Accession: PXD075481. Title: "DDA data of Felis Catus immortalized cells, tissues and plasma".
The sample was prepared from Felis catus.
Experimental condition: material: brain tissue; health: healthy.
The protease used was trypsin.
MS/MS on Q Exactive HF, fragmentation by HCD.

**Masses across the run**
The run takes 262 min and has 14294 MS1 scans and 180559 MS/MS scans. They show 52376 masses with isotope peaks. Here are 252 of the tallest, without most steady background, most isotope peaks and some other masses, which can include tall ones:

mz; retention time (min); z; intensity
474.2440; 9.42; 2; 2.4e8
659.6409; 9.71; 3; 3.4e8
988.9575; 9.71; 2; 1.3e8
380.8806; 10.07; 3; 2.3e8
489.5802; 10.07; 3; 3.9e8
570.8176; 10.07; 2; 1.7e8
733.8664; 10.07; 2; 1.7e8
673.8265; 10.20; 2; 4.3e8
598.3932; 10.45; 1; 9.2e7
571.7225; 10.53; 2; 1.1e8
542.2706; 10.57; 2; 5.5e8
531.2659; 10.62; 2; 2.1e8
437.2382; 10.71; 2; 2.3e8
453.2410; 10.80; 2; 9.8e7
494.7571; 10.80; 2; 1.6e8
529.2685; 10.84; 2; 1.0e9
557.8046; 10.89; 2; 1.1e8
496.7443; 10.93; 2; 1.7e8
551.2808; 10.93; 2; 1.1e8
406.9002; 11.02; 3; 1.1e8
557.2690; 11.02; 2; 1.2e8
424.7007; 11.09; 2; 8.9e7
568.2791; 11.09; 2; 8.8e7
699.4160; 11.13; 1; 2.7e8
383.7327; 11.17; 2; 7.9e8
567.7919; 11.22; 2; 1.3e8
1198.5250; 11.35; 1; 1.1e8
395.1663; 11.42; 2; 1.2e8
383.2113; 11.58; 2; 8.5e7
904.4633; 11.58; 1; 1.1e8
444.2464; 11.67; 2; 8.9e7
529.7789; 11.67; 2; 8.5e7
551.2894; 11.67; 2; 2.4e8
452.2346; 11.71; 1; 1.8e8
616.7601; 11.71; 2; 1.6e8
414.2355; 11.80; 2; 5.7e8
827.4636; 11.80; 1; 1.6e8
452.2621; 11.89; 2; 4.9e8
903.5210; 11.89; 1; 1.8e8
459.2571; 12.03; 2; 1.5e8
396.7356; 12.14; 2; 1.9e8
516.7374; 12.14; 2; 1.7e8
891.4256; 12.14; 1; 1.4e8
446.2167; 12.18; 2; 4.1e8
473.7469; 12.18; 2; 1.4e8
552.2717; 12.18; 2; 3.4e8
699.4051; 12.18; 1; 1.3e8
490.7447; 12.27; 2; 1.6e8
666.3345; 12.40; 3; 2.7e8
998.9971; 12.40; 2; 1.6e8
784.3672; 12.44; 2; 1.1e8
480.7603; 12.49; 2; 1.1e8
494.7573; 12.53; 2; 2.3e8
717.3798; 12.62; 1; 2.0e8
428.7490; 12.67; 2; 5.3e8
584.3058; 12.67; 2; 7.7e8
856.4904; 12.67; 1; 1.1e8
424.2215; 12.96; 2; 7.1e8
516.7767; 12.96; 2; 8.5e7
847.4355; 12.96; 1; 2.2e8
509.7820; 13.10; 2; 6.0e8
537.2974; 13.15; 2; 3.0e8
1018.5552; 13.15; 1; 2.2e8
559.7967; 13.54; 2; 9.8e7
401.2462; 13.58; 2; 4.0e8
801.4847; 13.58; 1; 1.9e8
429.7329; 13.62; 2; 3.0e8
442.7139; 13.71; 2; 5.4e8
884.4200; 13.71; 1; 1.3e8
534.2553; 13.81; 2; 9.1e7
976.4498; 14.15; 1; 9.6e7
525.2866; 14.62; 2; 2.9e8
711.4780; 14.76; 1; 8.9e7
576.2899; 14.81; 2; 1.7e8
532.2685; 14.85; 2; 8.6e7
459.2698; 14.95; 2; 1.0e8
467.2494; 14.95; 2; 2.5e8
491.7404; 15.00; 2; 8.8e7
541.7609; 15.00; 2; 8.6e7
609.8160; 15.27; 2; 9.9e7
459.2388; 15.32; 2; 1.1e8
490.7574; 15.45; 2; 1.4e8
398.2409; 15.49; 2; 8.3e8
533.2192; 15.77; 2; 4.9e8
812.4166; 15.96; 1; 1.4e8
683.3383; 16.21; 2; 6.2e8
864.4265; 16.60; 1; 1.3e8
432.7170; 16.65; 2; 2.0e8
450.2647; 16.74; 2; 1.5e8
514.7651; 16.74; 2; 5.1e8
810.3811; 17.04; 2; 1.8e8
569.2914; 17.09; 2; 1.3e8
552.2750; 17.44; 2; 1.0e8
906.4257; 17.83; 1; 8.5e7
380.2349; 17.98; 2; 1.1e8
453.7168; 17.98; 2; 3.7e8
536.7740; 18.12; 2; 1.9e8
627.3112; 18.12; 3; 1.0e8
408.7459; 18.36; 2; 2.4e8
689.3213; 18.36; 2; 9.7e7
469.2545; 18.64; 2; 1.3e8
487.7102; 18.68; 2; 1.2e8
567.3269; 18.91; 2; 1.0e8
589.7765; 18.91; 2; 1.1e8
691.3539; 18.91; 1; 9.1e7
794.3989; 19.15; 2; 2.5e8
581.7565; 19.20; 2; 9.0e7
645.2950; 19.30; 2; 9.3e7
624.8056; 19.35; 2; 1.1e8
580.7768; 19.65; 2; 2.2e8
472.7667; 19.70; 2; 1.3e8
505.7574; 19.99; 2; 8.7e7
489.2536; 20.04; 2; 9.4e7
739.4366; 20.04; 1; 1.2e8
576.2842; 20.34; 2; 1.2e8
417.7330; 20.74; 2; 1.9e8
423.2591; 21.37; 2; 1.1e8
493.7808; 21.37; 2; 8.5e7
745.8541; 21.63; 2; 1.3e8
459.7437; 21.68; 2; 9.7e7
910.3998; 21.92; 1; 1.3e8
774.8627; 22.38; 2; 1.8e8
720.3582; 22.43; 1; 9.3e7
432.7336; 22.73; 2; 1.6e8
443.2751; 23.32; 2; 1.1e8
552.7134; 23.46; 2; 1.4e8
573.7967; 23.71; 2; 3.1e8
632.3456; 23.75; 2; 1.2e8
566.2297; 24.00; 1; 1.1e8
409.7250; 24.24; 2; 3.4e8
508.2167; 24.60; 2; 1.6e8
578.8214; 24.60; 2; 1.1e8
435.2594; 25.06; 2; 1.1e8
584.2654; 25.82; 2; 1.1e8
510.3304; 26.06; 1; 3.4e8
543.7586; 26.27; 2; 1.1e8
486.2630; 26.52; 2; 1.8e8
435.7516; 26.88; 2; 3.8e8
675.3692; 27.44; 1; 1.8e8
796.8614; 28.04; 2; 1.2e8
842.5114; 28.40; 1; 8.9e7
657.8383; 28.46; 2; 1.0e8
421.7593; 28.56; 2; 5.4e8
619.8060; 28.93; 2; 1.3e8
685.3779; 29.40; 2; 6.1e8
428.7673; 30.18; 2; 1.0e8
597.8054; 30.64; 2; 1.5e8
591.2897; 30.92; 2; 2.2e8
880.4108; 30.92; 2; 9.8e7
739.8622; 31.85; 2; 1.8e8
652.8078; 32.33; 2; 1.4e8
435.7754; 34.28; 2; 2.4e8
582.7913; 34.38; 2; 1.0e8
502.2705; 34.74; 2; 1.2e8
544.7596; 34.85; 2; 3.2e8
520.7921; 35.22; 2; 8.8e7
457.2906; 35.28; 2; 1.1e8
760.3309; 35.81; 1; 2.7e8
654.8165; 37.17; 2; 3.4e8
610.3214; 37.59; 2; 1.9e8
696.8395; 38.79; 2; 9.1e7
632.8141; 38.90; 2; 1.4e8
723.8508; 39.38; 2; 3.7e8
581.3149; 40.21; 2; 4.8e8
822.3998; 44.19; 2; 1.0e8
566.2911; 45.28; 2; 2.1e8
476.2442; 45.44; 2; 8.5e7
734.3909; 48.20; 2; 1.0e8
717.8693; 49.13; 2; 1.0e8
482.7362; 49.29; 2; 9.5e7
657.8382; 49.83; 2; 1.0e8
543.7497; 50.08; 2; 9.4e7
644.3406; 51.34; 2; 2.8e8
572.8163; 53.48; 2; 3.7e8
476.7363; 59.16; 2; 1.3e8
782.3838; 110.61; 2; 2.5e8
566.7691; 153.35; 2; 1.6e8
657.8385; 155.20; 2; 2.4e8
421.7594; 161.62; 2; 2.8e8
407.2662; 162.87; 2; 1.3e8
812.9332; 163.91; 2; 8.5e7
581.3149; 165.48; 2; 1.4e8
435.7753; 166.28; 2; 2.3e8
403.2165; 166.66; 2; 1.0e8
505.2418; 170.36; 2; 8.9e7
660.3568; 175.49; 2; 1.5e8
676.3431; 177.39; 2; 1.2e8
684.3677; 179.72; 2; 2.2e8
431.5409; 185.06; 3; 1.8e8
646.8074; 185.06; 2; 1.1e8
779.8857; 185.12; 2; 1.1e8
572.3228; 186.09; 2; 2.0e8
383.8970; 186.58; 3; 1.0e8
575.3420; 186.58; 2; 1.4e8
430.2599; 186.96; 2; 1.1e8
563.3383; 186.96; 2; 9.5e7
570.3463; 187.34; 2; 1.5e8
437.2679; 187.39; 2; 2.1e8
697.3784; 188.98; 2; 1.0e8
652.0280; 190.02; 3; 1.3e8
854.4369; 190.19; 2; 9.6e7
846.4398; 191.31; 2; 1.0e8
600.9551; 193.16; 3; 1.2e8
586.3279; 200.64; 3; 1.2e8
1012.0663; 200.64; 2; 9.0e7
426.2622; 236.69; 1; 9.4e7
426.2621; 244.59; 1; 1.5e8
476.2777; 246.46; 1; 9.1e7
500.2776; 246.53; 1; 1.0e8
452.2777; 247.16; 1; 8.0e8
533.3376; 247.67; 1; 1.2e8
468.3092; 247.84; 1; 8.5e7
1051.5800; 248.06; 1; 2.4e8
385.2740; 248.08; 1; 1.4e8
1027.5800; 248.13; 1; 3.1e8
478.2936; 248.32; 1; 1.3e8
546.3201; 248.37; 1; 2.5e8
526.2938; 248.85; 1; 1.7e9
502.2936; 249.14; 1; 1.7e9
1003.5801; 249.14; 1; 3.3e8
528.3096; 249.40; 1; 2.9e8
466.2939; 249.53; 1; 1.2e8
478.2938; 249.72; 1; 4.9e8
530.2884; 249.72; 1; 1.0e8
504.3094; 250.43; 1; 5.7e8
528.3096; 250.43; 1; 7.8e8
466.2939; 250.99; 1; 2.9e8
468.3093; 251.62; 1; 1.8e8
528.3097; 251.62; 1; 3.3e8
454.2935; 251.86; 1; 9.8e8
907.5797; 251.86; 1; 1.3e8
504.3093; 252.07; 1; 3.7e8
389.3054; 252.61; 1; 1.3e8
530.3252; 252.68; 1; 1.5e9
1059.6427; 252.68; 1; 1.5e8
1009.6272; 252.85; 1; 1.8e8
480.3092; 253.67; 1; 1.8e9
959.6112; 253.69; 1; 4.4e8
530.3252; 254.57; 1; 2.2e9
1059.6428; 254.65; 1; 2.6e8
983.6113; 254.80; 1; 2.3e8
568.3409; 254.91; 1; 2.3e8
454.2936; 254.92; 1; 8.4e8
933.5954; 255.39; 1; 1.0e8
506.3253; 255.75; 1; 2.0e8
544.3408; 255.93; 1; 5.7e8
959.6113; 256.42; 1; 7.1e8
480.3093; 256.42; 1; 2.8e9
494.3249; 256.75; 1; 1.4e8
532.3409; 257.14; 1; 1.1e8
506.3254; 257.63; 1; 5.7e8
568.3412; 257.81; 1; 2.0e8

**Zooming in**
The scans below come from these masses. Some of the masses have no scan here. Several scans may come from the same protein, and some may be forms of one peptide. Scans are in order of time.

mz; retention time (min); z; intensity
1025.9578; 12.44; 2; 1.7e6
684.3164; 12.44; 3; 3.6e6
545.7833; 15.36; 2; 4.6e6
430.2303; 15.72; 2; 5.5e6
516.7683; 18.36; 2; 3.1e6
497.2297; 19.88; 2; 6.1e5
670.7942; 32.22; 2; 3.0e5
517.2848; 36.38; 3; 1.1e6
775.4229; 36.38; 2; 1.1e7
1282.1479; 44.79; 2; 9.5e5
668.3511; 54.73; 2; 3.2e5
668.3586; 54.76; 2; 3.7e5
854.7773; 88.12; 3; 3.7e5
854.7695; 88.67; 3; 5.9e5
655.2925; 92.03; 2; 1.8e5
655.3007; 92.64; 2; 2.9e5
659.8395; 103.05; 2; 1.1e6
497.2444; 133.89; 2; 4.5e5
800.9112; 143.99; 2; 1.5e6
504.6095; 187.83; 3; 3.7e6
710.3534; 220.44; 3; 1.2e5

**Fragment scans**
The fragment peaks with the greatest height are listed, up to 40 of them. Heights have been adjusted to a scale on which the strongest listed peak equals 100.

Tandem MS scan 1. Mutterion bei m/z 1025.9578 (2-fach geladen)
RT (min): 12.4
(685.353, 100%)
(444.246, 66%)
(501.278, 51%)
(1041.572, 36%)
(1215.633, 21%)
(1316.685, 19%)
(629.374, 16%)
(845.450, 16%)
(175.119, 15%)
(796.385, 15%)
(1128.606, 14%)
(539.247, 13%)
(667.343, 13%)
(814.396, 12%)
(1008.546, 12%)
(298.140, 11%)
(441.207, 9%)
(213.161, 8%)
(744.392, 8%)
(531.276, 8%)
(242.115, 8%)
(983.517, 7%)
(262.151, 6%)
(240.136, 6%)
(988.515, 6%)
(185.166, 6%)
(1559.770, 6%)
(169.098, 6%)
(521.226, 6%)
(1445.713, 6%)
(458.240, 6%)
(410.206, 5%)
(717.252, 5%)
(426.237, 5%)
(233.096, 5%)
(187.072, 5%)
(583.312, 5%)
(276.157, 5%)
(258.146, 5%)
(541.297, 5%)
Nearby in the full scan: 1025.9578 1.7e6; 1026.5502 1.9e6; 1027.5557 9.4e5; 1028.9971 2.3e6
Peaks accounted for:
| m/z | ion |
|---|---|
| 175.119 | y1 |
| 262.151 | y2 |
| 501.278 | y5 |
| 629.374 | y6 |
| 845.450 | y8 |
| 1041.572 | y10 |
| 1128.606 | y11 |
| 1215.633 | y12 |
| 1316.685 | y13 |
| 1445.713 | y14 |
| 1559.770 | y15 |
| 717.252 | b7-H2O |
| 233.096 | a2 |
| 240.136 | int PAA |
| 426.237 | int EKPA |
| 444.246 | int VSEK |
| 541.297 | int PVSEK |
Peptide call: EMSGSNETSSPVSEKPAASR
How sure: probable, 90%
Alternative assignments: none
Protein: SRC kinase signaling inhibitor 1 (SRCIN1, A0ABI7YIY5)

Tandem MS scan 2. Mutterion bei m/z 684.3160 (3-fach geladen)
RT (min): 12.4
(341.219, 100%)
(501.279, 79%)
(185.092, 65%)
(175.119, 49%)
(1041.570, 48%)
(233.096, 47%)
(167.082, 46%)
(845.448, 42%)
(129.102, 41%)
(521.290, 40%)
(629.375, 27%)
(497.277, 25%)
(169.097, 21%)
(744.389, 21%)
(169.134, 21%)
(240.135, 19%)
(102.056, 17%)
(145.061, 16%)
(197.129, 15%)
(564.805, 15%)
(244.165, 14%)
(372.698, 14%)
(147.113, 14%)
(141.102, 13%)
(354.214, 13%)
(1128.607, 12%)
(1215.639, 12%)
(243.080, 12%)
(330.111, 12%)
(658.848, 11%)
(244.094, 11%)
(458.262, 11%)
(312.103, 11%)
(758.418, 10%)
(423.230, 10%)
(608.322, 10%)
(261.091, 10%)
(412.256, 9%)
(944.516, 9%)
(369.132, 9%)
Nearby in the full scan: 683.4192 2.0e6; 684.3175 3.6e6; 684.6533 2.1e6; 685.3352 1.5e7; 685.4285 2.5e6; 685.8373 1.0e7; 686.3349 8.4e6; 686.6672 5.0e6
The same neutral mass as scan 1, at another charge and at about the same time. The peaks in common include scan 1's y1, y5, y6, y8, y10, y11 and y12.
Peaks accounted for:
| m/z | ion |
|---|---|
| 175.119 | y1 |
| 501.279 | y5 |
| 629.375 | y6 |
| 758.418 | y7 |
| 845.448 | y8 |
| 423.230 | y8++ |
| 944.516 | y9 |
| 1041.570 | y10 |
| 521.290 | y10++ |
| 1128.607 | y11 |
| 564.805 | y11++ |
| 1215.639 | y12 |
| 608.322 | y12++ |
| 658.848 | y13++ |
| 261.091 | b2 |
| 243.080 | b2-H2O |
| 330.111 | b3-H2O |
| 102.056 | a1 |
| 233.096 | a2 |
| 141.102 | int PA-CO |
| 145.061 | int SG |
| 167.082 | int SP-H2O |
| 169.097 | int PA |
| 169.134 | int PV-CO |
| 185.092 | int SP |
| 197.129 | int PV |
| 240.135 | int PAA |
| 244.094 | int NE |
Peptide call: EMSGSNETSSPVSEKPAASR
How sure: secure, 99%
Alternative assignments: none
Protein: SRC kinase signaling inhibitor 1 (SRCIN1, A0ABI7YIY5)

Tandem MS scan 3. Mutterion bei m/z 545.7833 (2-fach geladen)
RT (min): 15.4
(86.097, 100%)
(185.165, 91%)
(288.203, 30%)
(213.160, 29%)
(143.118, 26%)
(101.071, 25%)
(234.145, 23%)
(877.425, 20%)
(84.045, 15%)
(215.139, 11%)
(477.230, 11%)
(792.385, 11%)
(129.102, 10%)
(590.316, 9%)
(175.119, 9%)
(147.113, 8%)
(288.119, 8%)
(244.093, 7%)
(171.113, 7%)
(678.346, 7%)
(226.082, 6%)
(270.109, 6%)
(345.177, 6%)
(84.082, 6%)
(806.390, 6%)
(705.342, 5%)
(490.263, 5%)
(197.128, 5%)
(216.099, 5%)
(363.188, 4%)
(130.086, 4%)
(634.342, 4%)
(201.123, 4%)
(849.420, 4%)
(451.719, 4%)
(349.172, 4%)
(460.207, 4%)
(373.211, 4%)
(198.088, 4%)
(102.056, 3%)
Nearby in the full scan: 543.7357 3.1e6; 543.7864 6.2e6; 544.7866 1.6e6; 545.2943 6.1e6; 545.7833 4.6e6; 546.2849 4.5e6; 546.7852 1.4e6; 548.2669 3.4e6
Peaks accounted for:
| m/z | ion |
|---|---|
| 175.119 | y1 |
| 288.203 | y2 |
| 490.263 | y4 |
| 678.346 | y6 |
| 792.385 | y7 |
| 171.113 | b2 |
| 451.719 | y8-H2O++ |
| 143.118 | a2 |
| 84.045 | imm Q-NH3 |
| 86.097 | imm L/I |
| 101.071 | imm Q |
Peptide call: GLQNSTSDLR
How sure: secure, 99%
Alternative assignments: none
Protein: SRC kinase signaling inhibitor 1 (SRCIN1, A0ABI7YIY5)
Probably co-isolated: VIATDINESK, charge 2, m/z 545.29; its peaks: y1 147.113, b2 213.160, y2 234.145, y3 363.188, y4 477.230, y5 590.316, y6 705.342, y7 806.390, y8 877.425

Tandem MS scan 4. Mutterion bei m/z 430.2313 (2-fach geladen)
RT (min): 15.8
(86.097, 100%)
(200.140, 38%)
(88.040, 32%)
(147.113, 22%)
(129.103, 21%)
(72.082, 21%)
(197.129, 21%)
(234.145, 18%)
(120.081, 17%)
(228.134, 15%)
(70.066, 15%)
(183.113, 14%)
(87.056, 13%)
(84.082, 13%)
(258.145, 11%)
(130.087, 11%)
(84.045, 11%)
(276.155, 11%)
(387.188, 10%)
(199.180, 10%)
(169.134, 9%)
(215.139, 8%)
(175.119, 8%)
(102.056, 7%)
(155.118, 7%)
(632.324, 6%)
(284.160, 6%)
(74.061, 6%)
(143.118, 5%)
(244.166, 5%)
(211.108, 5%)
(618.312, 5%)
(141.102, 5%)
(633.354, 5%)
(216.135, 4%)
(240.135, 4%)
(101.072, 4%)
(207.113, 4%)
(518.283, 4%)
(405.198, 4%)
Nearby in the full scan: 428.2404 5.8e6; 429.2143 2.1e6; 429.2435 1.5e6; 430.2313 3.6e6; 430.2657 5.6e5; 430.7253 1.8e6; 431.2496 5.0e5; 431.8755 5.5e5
Peaks accounted for:
| m/z | ion |
|---|---|
| 147.113 | y1 |
| 276.155 | y2 |
| 405.198 | y3 |
| 518.283 | y4 |
| 632.324 | y5 |
| 228.134 | b2 |
| 129.103 | y1-H2O |
| 130.087 | y1-NH3 |
| 258.145 | y2-H2O |
| 387.188 | y3-H2O |
| 211.108 | b2-NH3 |
| 87.056 | a1 |
| 200.140 | a2 |
| 84.045 | imm E-H2O |
| 84.082 | imm K-NH3 |
| 86.097 | imm L/I |
| 102.056 | imm E |
Peptide call: NLNLEEK
How sure: secure, 99%
Alternative assignments: none
Protein: Dynactin subunit 1 (DCTN1, A0ABI7YC85)

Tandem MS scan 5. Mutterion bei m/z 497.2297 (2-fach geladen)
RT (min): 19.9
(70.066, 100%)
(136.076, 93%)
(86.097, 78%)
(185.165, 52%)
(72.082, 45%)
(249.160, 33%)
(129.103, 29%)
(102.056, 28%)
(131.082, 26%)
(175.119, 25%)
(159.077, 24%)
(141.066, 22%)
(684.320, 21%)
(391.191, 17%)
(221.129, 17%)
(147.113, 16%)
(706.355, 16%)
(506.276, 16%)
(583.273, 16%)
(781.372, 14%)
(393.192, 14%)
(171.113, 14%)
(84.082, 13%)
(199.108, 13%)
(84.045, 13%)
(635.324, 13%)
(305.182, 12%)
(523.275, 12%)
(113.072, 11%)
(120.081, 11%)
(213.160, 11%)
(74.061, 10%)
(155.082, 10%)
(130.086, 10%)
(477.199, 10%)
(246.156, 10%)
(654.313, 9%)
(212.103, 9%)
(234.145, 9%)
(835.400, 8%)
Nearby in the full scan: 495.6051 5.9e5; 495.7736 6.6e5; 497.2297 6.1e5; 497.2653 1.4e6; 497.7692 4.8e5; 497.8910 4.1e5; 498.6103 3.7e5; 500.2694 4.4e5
Peaks accounted for:
| m/z | ion |
|---|---|
| 175.119 | y1 |
| 393.192 | y3 |
| 506.276 | y4 |
| 635.324 | y5 |
| 706.355 | y6 |
| 835.400 | y7 |
| 159.077 | b2 |
| 141.066 | b2-H2O |
| 583.273 | b6-H2O |
| 131.082 | a2 |
| 74.061 | imm T |
| 84.045 | imm E-H2O |
| 86.097 | imm L/I |
| 102.056 | imm E |
Peptide call: GTEAELSMR
How sure: probable, 90%
Alternative assignments: none
Protein: SRC kinase signaling inhibitor 1 (SRCIN1, A0ABI7YIY5)

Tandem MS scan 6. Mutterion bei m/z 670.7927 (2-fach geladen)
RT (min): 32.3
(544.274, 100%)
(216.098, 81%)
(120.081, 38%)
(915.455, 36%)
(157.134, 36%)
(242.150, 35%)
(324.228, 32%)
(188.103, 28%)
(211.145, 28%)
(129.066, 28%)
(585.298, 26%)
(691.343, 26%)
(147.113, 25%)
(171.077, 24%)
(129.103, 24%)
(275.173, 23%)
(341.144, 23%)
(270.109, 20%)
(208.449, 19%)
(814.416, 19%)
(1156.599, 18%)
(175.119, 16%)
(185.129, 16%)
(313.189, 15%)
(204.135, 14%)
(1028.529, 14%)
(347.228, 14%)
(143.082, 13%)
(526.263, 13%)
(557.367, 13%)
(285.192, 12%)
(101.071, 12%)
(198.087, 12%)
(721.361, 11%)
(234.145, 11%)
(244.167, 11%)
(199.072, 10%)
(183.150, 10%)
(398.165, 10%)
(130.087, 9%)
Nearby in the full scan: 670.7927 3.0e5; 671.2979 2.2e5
Peaks accounted for:
| m/z | ion |
|---|---|
| 147.113 | y1 |
| 204.135 | y2 |
| 275.173 | y3 |
| 544.274 | y6 |
| 691.343 | y7 |
| 216.098 | b2 |
| 129.103 | y1-H2O |
| 130.087 | y1-NH3 |
| 526.263 | y6-H2O |
| 198.087 | b2-H2O |
| 199.072 | b2-NH3 |
| 188.103 | a2 |
| 101.071 | int AG-CO |
| 129.066 | int AG |
| 270.109 | int PGD |
| 341.144 | int PGDA |
| 398.165 | int PGDAG |
| 120.081 | imm F |
Peptide call: TNTSDMFPGDAGK
How sure: secure, 99%
Alternative assignments: none
Protein: Rab3 GTPase-activating protein catalytic subunit (RAB3GAP1, A0ABI7YCG6)

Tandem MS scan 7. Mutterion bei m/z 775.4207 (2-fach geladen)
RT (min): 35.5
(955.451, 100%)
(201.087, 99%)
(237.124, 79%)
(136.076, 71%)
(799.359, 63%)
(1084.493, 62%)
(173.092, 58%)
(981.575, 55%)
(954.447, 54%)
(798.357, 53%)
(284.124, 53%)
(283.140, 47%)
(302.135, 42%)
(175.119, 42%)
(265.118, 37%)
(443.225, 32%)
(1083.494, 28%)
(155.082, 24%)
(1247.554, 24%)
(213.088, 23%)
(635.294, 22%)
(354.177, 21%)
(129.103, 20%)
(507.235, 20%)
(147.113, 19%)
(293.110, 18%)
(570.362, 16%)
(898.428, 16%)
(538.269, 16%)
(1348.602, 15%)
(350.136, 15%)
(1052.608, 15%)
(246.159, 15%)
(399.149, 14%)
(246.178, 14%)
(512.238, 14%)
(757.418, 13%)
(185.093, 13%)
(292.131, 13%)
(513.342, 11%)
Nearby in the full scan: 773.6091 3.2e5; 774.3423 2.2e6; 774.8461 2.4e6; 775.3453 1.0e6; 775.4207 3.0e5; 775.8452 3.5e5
Peaks accounted for:
| m/z | ion |
|---|---|
| 147.113 | y1 |
| 246.178 | y2 |
| 513.342 | y5 |
| 570.362 | y6 |
| 981.575 | y11 |
| 1052.608 | y12 |
| 129.103 | y1-H2O |
Peptide call: GGTPGQAPGSVAGPGLVK
How sure: probable, 90%
Alternative assignments: none
Protein: Dynactin subunit 1 (DCTN1, A0ABI7YC85)
Probably co-isolated: AETYEGVYQC[Carbamidomethyl]TAR, charge 2, m/z 774.35; its peaks: y1 175.119, b2 201.087, b3 302.135, y4 507.235, y5 635.294, y6 798.357, y8 954.447, y9 1083.494

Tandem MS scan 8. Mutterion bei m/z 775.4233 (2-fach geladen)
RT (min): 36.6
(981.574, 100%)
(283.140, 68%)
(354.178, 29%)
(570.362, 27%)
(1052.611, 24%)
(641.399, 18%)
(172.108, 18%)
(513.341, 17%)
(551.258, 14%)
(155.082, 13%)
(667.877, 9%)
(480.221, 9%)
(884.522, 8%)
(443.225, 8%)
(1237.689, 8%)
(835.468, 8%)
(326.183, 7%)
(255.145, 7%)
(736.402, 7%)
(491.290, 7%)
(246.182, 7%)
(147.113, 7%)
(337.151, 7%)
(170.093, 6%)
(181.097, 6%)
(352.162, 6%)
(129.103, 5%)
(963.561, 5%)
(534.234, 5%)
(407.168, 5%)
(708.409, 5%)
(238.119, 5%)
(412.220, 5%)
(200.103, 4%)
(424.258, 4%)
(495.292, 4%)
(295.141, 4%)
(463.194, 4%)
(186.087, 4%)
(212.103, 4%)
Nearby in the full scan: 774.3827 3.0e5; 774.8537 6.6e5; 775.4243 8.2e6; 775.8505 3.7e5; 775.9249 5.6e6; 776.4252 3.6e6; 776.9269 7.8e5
Same precursor as scan 7. The peaks in common include that scan's y1, y2, y5, y6, y11 and y12.
Peaks accounted for:
| m/z | ion |
|---|---|
| 147.113 | y1 |
| 246.182 | y2 |
| 513.341 | y5 |
| 570.362 | y6 |
| 641.399 | y7 |
| 884.522 | y10 |
| 981.574 | y11 |
| 491.290 | y11++ |
| 1052.611 | y12 |
| 1237.689 | y14 |
| 667.877 | y15++ |
| 129.103 | y1-H2O |
| 963.561 | y11-H2O |
| 295.141 | b4-H2O |
| 352.162 | b5-H2O |
| 480.221 | b6-H2O |
| 551.258 | b7-H2O |
| 155.082 | int PG |
| 172.108 | int QA-CO |
| 186.087 | int GQ |
| 200.103 | int QA |
| 212.103 | int GPG |
| 283.140 | int PGQ |
| 354.178 | int PGQA |
| 412.220 | int PGSVA |
Peptide call: GGTPGQAPGSVAGPGLVK
How sure: secure, 99%
Alternative assignments: none
Protein: Dynactin subunit 1 (DCTN1, A0ABI7YC85)

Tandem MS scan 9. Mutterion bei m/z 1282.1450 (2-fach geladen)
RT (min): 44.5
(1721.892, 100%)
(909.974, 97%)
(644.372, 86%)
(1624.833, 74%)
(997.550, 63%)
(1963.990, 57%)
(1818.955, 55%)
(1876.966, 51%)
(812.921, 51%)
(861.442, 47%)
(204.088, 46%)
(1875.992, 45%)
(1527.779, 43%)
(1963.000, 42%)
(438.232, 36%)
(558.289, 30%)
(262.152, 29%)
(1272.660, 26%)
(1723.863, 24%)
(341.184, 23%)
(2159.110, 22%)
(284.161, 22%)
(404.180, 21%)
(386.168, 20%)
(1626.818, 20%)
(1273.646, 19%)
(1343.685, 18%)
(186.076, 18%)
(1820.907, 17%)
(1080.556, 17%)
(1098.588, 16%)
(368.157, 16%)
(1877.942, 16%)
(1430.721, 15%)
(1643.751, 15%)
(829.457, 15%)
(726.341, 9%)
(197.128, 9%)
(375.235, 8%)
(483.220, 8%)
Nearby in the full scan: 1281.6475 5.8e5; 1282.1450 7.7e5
Peaks accounted for:
| m/z | ion |
|---|---|
| 262.152 | y2 |
| 375.235 | y3 |
| 644.372 | y6 |
| 829.457 | y8 |
| 997.550 | y10 |
| 1098.588 | y11 |
| 1272.660 | y13 |
| 1343.685 | y14 |
| 1430.721 | y15 |
| 1527.779 | y16 |
| 1624.833 | y17 |
| 812.921 | y17++ |
| 1721.892 | y18 |
| 861.442 | y18++ |
| 1818.955 | y19 |
| 909.974 | y19++ |
| 1875.992 | y20 |
| 1963.000 | y21 |
| 2159.110 | y23 |
| 404.180 | b5 |
| 386.168 | b5-H2O |
| 483.220 | b6-H2O |
| 726.341 | b9-H2O |
| 197.128 | int PV |
| 284.161 | int PVS |
| 341.184 | int PVSG |
| 1963.990 | y21 isotope |
Peptide call: SSGATPVSGPPPPSASSTPAGQPTAISR with an M+1 precursor
How sure: secure, 99%
Alternative assignments: none
Protein: SRC kinase signaling inhibitor 1 (SRCIN1, A0ABI7YIY5)

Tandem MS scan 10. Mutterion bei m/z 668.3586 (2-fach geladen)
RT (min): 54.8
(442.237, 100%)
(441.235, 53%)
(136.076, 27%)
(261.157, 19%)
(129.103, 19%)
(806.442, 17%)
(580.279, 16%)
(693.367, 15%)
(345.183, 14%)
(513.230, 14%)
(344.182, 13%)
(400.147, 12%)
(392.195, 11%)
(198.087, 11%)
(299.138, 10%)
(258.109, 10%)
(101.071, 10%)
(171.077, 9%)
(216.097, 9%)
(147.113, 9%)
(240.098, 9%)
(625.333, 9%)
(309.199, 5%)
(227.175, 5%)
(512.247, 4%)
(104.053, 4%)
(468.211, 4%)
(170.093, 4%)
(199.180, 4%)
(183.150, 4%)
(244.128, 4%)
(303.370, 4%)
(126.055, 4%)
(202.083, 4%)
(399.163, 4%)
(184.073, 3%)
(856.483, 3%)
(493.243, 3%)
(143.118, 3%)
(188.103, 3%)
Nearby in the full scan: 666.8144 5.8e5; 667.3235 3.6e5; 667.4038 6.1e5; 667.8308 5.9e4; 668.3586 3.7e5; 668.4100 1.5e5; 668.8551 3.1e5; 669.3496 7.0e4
Peaks accounted for:
| m/z | ion |
|---|---|
| 147.113 | y1 |
| 261.157 | y2 |
| 392.195 | y3 |
| 493.243 | y4 |
| 580.279 | y5 |
| 693.367 | y6 |
| 806.442 | y7 |
| 216.097 | b2 |
| 129.103 | y1-H2O |
| 244.128 | y2-NH3 |
| 198.087 | b2-H2O |
| 399.163 | b4-H2O |
| 400.147 | b4-NH3 |
| 512.247 | b5-H2O |
| 513.230 | b5-NH3 |
| 625.333 | b6-H2O |
| 101.071 | a1 |
| 188.103 | a2 |
| 104.053 | imm M |
Peptide call: QSSNILISTMNK
How sure: secure, 99%
Alternative assignments: none
Protein: Dynactin subunit 1 (DCTN1, A0ABI7YC85)

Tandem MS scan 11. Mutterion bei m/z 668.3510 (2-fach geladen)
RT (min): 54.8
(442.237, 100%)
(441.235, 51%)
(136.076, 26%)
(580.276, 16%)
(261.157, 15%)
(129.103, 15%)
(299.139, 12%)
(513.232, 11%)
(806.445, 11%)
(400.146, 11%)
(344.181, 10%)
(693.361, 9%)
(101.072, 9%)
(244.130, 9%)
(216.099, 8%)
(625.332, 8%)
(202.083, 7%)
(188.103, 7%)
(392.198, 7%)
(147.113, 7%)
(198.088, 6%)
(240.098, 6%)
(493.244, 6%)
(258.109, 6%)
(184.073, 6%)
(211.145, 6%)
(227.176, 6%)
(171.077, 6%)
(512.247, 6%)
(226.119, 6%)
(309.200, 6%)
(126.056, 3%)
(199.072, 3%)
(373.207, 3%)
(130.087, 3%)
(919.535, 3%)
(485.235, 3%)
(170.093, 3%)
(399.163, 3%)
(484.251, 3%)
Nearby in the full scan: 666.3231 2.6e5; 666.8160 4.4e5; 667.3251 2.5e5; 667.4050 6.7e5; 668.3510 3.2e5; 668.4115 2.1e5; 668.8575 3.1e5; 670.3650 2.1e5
The same precursor as scan 10 and at about the same time. Shared peaks include scan 10's b2, y1, y2, y3, y4, y5, y6 and y7.
Peaks accounted for:
| m/z | ion |
|---|---|
| 147.113 | y1 |
| 261.157 | y2 |
| 392.198 | y3 |
| 493.244 | y4 |
| 580.276 | y5 |
| 693.361 | y6 |
| 806.445 | y7 |
| 919.535 | y8 |
| 216.099 | b2 |
| 129.103 | y1-H2O |
| 130.087 | y1-NH3 |
| 244.130 | y2-NH3 |
| 198.088 | b2-H2O |
| 199.072 | b2-NH3 |
| 399.163 | b4-H2O |
| 400.146 | b4-NH3 |
| 512.247 | b5-H2O |
| 513.232 | b5-NH3 |
| 625.332 | b6-H2O |
| 101.072 | a1 |
| 188.103 | a2 |
Peptide call: QSSNILISTMNK
How sure: secure, 99%
Alternative assignments: none
Protein: Dynactin subunit 1 (DCTN1, A0ABI7YC85)

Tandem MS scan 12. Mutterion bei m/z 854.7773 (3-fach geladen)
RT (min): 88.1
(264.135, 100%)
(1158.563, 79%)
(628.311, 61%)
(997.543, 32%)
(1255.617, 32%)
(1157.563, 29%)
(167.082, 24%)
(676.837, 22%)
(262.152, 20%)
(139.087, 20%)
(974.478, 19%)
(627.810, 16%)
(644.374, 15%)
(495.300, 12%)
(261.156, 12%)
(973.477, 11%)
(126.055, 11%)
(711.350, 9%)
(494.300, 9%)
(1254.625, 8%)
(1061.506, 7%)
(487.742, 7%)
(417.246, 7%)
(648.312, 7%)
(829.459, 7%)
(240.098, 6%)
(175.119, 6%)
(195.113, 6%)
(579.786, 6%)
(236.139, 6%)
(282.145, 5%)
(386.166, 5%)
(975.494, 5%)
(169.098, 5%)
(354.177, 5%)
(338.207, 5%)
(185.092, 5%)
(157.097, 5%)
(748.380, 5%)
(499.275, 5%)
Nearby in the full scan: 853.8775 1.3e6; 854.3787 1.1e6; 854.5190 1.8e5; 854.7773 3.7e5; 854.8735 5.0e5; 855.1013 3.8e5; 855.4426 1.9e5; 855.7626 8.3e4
Peaks accounted for:
| m/z | ion |
|---|---|
| 175.119 | y1 |
| 262.152 | y2 |
| 644.374 | y6 |
| 829.459 | y8 |
| 997.543 | y10 |
| 499.275 | y10++ |
| 973.477 | y21-NH3++ |
| 386.166 | b5-H2O |
| 264.135 | int PPS-H2O |
| 282.145 | int PPS |
| 354.177 | int PAGQ |
Peptide call: SSGATPVSGPPPPSASSTPAGQPTAISR
How sure: uncertain, 60%
Alternative assignments: none of these (uncertain, 40%)
Protein: SRC kinase signaling inhibitor 1 (SRCIN1, A0ABI7YIY5), if the peptide is right

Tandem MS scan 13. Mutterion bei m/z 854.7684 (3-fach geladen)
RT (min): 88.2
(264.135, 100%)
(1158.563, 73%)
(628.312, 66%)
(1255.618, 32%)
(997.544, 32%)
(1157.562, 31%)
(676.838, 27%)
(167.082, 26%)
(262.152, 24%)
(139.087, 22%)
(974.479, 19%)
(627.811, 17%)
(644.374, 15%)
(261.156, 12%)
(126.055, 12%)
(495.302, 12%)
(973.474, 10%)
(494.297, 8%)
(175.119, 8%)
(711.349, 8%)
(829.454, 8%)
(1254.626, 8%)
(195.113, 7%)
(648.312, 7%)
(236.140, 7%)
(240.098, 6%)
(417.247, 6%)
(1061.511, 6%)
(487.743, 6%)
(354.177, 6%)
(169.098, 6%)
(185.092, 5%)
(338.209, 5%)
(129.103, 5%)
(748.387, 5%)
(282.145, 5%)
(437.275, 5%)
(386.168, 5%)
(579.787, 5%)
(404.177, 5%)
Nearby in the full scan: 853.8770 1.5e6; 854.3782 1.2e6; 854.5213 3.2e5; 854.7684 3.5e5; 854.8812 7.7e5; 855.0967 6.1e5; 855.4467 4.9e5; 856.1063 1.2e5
Peaks accounted for:
| m/z | ion |
|---|---|
| 175.119 | y1 |
| 262.152 | y2 |
| 644.374 | y6 |
| 829.454 | y8 |
| 997.544 | y10 |
| 404.177 | b5 |
| 1255.618 | y13-NH3 |
| 386.168 | b5-H2O |
| 264.135 | int PPS-H2O |
| 282.145 | int PPS |
| 354.177 | int PAGQ |
Peptide call: SSGATPVSGPPPPSASSTPAGQPTAISR
How sure: uncertain, 60%
Alternative assignments: none of these (uncertain, 40%)
Protein: SRC kinase signaling inhibitor 1 (SRCIN1, A0ABI7YIY5), if the peptide is right

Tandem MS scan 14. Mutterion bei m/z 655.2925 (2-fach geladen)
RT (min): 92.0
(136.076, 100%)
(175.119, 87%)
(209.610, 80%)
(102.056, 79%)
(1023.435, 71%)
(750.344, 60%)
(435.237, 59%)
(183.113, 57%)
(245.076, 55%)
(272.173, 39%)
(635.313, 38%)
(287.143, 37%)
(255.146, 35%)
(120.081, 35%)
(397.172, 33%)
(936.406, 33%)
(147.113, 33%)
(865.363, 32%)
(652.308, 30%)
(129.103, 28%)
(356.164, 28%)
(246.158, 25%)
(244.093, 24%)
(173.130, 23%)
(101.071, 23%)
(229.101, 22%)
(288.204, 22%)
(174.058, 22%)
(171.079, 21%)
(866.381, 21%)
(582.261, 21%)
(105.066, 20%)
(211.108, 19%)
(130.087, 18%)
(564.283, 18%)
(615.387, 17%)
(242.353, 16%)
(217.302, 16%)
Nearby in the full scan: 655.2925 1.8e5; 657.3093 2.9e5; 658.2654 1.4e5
Peaks accounted for:
| m/z | ion |
|---|---|
| 175.119 | y1 |
| 272.173 | y2 |
| 435.237 | y3 |
| 564.283 | y4 |
| 635.313 | y5 |
| 750.344 | y6 |
| 865.363 | y7 |
| 936.406 | y8 |
| 1023.435 | y9 |
| 174.058 | b1 |
| 287.143 | b2 |
| 255.146 | y2-NH3 |
| 356.164 | b3-H2O |
| 102.056 | imm E |
| 136.076 | imm Y |
Peptide call: [Acetyl]-MLSADDAEYPR
How sure: secure, 99%
Alternative assignments: none
Protein: SRC kinase signaling inhibitor 1 (SRCIN1, A0ABI7YIY5)

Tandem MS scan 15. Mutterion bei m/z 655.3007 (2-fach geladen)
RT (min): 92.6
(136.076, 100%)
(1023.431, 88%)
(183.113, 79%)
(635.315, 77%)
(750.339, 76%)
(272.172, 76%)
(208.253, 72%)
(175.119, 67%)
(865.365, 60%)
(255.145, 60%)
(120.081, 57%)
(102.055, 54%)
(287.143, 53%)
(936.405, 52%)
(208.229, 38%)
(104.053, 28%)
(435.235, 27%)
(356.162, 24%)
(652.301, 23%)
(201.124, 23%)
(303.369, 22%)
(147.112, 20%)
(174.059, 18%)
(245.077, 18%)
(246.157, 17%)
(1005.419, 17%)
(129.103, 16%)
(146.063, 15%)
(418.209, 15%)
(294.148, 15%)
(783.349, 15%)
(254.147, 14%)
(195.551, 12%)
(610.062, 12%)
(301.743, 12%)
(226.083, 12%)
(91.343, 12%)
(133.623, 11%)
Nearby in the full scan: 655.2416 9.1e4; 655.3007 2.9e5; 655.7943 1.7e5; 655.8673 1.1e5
The same precursor as scan 14. Shared peaks include that scan's y1, y2, y3, y5, y6, y7, y8 and y9.
Peaks accounted for:
| m/z | ion |
|---|---|
| 175.119 | y1 |
| 272.172 | y2 |
| 435.235 | y3 |
| 635.315 | y5 |
| 750.339 | y6 |
| 865.365 | y7 |
| 936.405 | y8 |
| 1023.431 | y9 |
| 174.059 | b1 |
| 287.143 | b2 |
| 255.145 | y2-NH3 |
| 418.209 | y3-NH3 |
| 1005.419 | y9-H2O |
| 356.162 | b3-H2O |
| 146.063 | a1 |
| 183.113 | int LS-H2O |
| 201.124 | int LS |
| 102.055 | imm E |
| 104.053 | imm M |
| 136.076 | imm Y |
Peptide call: [Acetyl]-MLSADDAEYPR
How sure: probable, 90%
Alternative assignments: none
Protein: SRC kinase signaling inhibitor 1 (SRCIN1, A0ABI7YIY5)

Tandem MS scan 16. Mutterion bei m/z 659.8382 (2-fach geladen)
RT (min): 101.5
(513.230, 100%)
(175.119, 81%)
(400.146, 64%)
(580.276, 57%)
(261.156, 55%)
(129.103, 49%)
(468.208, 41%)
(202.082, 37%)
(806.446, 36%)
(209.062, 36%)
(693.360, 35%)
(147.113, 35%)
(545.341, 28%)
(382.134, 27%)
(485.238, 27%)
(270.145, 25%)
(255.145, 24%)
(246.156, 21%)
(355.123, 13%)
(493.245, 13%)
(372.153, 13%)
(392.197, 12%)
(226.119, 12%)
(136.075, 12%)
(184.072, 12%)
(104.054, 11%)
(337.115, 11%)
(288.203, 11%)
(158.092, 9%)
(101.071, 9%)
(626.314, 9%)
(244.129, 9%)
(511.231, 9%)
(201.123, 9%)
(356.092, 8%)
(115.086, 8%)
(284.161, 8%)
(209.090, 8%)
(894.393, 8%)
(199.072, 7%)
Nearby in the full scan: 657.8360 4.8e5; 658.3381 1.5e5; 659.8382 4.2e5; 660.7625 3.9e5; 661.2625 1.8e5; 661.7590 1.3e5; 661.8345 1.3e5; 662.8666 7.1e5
Relative to scan 11, this peptide measures about 17.03 Da lighter. Recurring here: scan 11's y1, y2, y3, y4, y5, y6 and y7. Shifted by that mass: that scan's b2 to 199.072.
Peaks accounted for:
| m/z | ion |
|---|---|
| 147.113 | y1 |
| 261.156 | y2 |
| 392.197 | y3 |
| 493.245 | y4 |
| 580.276 | y5 |
| 693.360 | y6 |
| 806.446 | y7 |
| 199.072 | b2 |
| 400.146 | b4 |
| 513.230 | b5 |
| 626.314 | b6 |
| 129.103 | y1-H2O |
| 244.129 | y2-NH3 |
| 382.134 | b4-H2O |
| 372.153 | a4 |
| 485.238 | a5 |
| 184.072 | int SN-H2O |
| 201.123 | int IS |
| 202.082 | int SN |
| 101.071 | imm Q |
| 104.054 | imm M |
Peptide call: [Gln->pyro-Glu]-QSSNILISTMNK
How sure: secure, 99%
Alternative assignments: none
Protein: Dynactin subunit 1 (DCTN1, A0ABI7YC85)

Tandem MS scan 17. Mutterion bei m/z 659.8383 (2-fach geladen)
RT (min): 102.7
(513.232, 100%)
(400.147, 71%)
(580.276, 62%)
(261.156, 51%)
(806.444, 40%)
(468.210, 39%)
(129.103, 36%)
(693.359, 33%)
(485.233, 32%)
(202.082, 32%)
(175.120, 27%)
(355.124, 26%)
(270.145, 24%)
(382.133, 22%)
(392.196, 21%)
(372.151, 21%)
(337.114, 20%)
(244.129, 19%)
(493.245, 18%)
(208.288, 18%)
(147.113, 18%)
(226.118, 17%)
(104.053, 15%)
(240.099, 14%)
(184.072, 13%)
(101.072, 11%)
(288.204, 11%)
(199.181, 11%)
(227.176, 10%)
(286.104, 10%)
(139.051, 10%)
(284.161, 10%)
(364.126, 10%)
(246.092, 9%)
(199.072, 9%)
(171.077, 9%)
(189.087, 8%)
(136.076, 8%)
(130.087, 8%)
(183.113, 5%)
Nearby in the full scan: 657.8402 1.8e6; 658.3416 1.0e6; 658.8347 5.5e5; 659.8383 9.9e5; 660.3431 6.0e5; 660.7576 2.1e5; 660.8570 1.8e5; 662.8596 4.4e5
The same precursor as scan 16. Recurring here: scan 16's b5, y1, y2, y3, y4, y5, y6 and y7.
Peaks accounted for:
| m/z | ion |
|---|---|
| 147.113 | y1 |
| 261.156 | y2 |
| 392.196 | y3 |
| 493.245 | y4 |
| 580.276 | y5 |
| 693.359 | y6 |
| 806.444 | y7 |
| 199.072 | b2 |
| 286.104 | b3 |
| 400.147 | b4 |
| 513.232 | b5 |
| 129.103 | y1-H2O |
| 130.087 | y1-NH3 |
| 244.129 | y2-NH3 |
| 382.133 | b4-H2O |
| 171.077 | a2 |
| 372.151 | a4 |
| 485.233 | a5 |
| 184.072 | int SN-H2O |
| 189.087 | int ST |
| 199.181 | int IL-CO |
| 202.082 | int SN |
| 227.176 | int IL |
| 246.092 | int MN |
| 101.072 | imm Q |
| 104.053 | imm M |
Peptide call: [Gln->pyro-Glu]-QSSNILISTMNK
How sure: secure, 99%
Alternative assignments: none
Protein: Dynactin subunit 1 (DCTN1, A0ABI7YC85)

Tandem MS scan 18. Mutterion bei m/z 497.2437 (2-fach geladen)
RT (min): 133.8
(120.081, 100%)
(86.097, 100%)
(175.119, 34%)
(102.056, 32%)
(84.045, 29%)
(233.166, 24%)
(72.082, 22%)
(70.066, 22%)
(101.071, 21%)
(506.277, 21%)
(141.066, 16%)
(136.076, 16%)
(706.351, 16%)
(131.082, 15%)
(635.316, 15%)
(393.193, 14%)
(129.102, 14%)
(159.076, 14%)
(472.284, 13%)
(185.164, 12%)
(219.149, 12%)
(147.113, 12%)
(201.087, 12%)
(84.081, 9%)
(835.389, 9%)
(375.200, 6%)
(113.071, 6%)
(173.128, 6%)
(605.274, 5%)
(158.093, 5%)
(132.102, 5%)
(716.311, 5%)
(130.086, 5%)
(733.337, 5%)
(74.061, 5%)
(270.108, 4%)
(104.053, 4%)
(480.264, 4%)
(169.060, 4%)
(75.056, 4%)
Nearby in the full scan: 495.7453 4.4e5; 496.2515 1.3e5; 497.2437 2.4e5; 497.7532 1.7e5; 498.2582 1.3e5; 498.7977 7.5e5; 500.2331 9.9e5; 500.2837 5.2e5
Same precursor as scan 5, but 114 min later. Recurring here: that scan's b2, y1, y3, y4, y5, y6 and y7.
Peaks accounted for:
| m/z | ion |
|---|---|
| 175.119 | y1 |
| 393.193 | y3 |
| 506.277 | y4 |
| 635.316 | y5 |
| 706.351 | y6 |
| 835.389 | y7 |
| 159.076 | b2 |
| 158.093 | y1-NH3 |
| 141.066 | b2-H2O |
| 270.108 | b3-H2O |
| 131.082 | a2 |
| 74.061 | imm T |
| 84.045 | imm E-H2O |
| 86.097 | imm L/I |
| 102.056 | imm E |
| 104.053 | imm M |
Peptide call: GTEAELSMR
How sure: secure, 99%
Alternative assignments: none
Protein: SRC kinase signaling inhibitor 1 (SRCIN1, A0ABI7YIY5)

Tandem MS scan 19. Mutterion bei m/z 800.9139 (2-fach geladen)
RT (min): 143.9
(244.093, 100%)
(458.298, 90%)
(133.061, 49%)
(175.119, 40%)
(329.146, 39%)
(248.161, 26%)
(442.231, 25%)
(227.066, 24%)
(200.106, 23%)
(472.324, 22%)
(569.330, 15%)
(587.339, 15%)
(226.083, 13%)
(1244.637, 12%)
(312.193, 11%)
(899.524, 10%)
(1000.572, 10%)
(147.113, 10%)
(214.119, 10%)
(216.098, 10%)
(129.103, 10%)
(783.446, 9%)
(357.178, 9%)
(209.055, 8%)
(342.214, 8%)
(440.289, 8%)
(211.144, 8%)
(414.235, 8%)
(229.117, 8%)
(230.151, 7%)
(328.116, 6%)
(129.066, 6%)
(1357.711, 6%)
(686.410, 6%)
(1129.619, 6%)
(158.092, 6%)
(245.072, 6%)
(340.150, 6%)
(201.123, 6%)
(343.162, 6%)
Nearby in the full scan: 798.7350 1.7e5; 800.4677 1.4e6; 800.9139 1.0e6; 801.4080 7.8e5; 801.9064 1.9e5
Peaks accounted for:
| m/z | ion |
|---|---|
| 147.113 | y1 |
| 248.161 | y2 |
| 458.298 | y4 |
| 587.339 | y5 |
| 686.410 | y6 |
| 899.524 | y8 |
| 1000.572 | y9 |
| 1129.619 | y10 |
| 1244.637 | y11 |
| 1357.711 | y12 |
| 244.093 | b2 |
| 357.178 | b3 |
| 129.103 | y1-H2O |
| 230.151 | y2-H2O |
| 440.289 | y4-H2O |
| 569.330 | y5-H2O |
| 226.083 | b2-H2O |
| 227.066 | b2-NH3 |
| 340.150 | b3-NH3 |
| 216.098 | a2 |
| 201.123 | int TV |
| 211.144 | int PL |
| 214.119 | int VN |
| 229.117 | int LD |
| 312.193 | int PLT |
| 343.162 | int NVE |
| 414.235 | int TVNV |
| 442.231 | int VNVE |
Peptide call: DQLDETVNVEPLTK
How sure: secure, 99%
Alternative assignments: none
Protein: Dynactin subunit 1 (DCTN1, A0ABI7YC85)

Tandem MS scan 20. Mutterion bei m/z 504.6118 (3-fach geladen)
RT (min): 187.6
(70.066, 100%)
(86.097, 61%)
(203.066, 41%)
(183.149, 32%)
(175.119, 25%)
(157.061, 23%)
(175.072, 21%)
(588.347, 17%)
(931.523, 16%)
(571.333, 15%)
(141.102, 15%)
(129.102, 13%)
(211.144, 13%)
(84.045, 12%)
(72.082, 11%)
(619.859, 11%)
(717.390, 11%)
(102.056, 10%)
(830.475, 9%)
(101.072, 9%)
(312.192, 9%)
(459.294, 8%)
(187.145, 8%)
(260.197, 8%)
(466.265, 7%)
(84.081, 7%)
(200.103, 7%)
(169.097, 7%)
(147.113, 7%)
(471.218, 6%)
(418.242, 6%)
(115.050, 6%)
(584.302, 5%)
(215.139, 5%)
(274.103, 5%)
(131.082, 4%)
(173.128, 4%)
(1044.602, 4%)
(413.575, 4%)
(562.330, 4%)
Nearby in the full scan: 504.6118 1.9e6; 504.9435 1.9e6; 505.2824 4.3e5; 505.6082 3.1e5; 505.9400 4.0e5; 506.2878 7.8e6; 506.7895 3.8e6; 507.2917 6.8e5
Peaks accounted for:
| m/z | ion |
|---|---|
| 147.113 | y1 |
| 260.197 | y2 |
| 459.294 | y4 |
| 471.218 | b5 |
| 584.302 | b6 |
| 129.102 | y1-H2O |
| 70.066 | imm P |
| 72.082 | imm V |
| 84.045 | imm E-H2O |
| 84.081 | imm K-NH3 |
| 86.097 | imm L/I |
| 101.072 | imm Q |
| 102.056 | imm E |
Peptide call: SPSAQLLEQVAQLK
How sure: probable, 85%
Alternative assignments: none of these (outside chance, 15%)
Protein: Dynactin subunit 1 (DCTN1, A0ABI7YC85)

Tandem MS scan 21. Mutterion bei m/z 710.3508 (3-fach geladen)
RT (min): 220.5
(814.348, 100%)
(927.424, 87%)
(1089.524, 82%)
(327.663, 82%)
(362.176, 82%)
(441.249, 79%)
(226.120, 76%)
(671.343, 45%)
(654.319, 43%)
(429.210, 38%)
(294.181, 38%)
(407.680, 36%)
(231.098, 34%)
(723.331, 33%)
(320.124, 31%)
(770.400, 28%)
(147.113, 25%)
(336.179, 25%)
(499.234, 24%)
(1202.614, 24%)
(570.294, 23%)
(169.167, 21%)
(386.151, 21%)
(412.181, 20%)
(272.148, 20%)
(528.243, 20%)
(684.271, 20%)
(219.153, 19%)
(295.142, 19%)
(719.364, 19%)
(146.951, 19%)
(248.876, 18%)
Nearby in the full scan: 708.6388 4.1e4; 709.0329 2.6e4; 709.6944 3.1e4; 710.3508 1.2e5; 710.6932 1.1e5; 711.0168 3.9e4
Peaks accounted for:
| m/z | ion |
|---|---|
| 147.113 | y1 |
| 294.181 | y2 |
| 441.249 | y3 |
| 570.294 | y4 |
| 671.343 | y5 |
| 336.179 | y5++ |
| 770.400 | y6 |
| 1089.524 | y9 |
| 1202.614 | y10 |
| 429.210 | b4 |
| 654.319 | b6 |
| 327.663 | b6++ |
| 814.348 | b7 |
| 407.680 | b7++ |
| 927.424 | b8 |
| 412.181 | b4-NH3 |
| 226.120 | int PQ |
| 231.098 | int TE |
| 295.142 | int FF |
| 320.124 | int GDF |
| 386.151 | int PQC[Carbamidomethyl] |
| 499.234 | int PQC[Carbamidomethyl]L |
Peptide call: KADNPQC[Carbamidomethyl]LLGDFVTEFFK
How sure: secure, 99%
Alternative assignments: none
Protein: Rab3 GTPase-activating protein catalytic subunit (RAB3GAP1, A0ABI7YCG6)

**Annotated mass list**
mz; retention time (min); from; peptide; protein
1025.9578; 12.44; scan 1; EMSGSNETSSPVSEKPAASR; SRCIN1
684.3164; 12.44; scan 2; EMSGSNETSSPVSEKPAASR; SRCIN1
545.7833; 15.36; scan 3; GLQNSTSDLR; SRCIN1
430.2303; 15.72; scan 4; NLNLEEK; DCTN1
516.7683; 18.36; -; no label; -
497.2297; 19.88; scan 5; GTEAELSMR; SRCIN1
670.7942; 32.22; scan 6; TNTSDMFPGDAGK; RAB3GAP1
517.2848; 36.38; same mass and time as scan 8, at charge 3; GGTPGQAPGSVAGPGLVK; DCTN1
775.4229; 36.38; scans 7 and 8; GGTPGQAPGSVAGPGLVK; DCTN1
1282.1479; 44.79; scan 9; SSGATPVSGPPPPSASSTPAGQPTAISR with an M+1 precursor; SRCIN1
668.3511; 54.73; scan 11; QSSNILISTMNK; DCTN1
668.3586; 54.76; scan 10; QSSNILISTMNK; DCTN1
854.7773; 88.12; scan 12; SSGATPVSGPPPPSASSTPAGQPTAISR (uncertain); SRCIN1, if the peptide is right
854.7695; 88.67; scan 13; SSGATPVSGPPPPSASSTPAGQPTAISR (uncertain); SRCIN1, if the peptide is right
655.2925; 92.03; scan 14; [Acetyl]-MLSADDAEYPR; SRCIN1
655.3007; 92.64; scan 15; [Acetyl]-MLSADDAEYPR; SRCIN1
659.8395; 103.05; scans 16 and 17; [Gln->pyro-Glu]-QSSNILISTMNK; DCTN1
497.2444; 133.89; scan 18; GTEAELSMR; SRCIN1
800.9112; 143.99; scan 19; DQLDETVNVEPLTK; DCTN1
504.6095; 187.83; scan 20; SPSAQLLEQVAQLK; DCTN1
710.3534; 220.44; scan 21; KADNPQC[Carbamidomethyl]LLGDFVTEFFK; RAB3GAP1

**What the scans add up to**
- Scans 1, 2, 3, 5, 9, 14, 15 and 18: 5 peptides of SRC kinase signaling inhibitor 1 (SRCIN1, A0ABI7YIY5). These scans cover residues 148-158, 789-816, 825-834, 857-865 and 1550-1569 of its 1587 residues. Scans 12 and 13 may belong here too.
- Scans 4, 7, 8, 10, 11, 16, 17, 19 and 20: 5 peptides of Dynactin subunit 1 (DCTN1, A0ABI7YC85). These scans cover residues 447-453, 709-722, 891-902, 1071-1088 and 1181-1194 of its 1279 residues.
- Scans 6 and 21: 2 peptides of Rab3 GTPase-activating protein catalytic subunit (RAB3GAP1, A0ABI7YCG6). These scans cover residues 366-383 and 586-598 of its 1035 residues.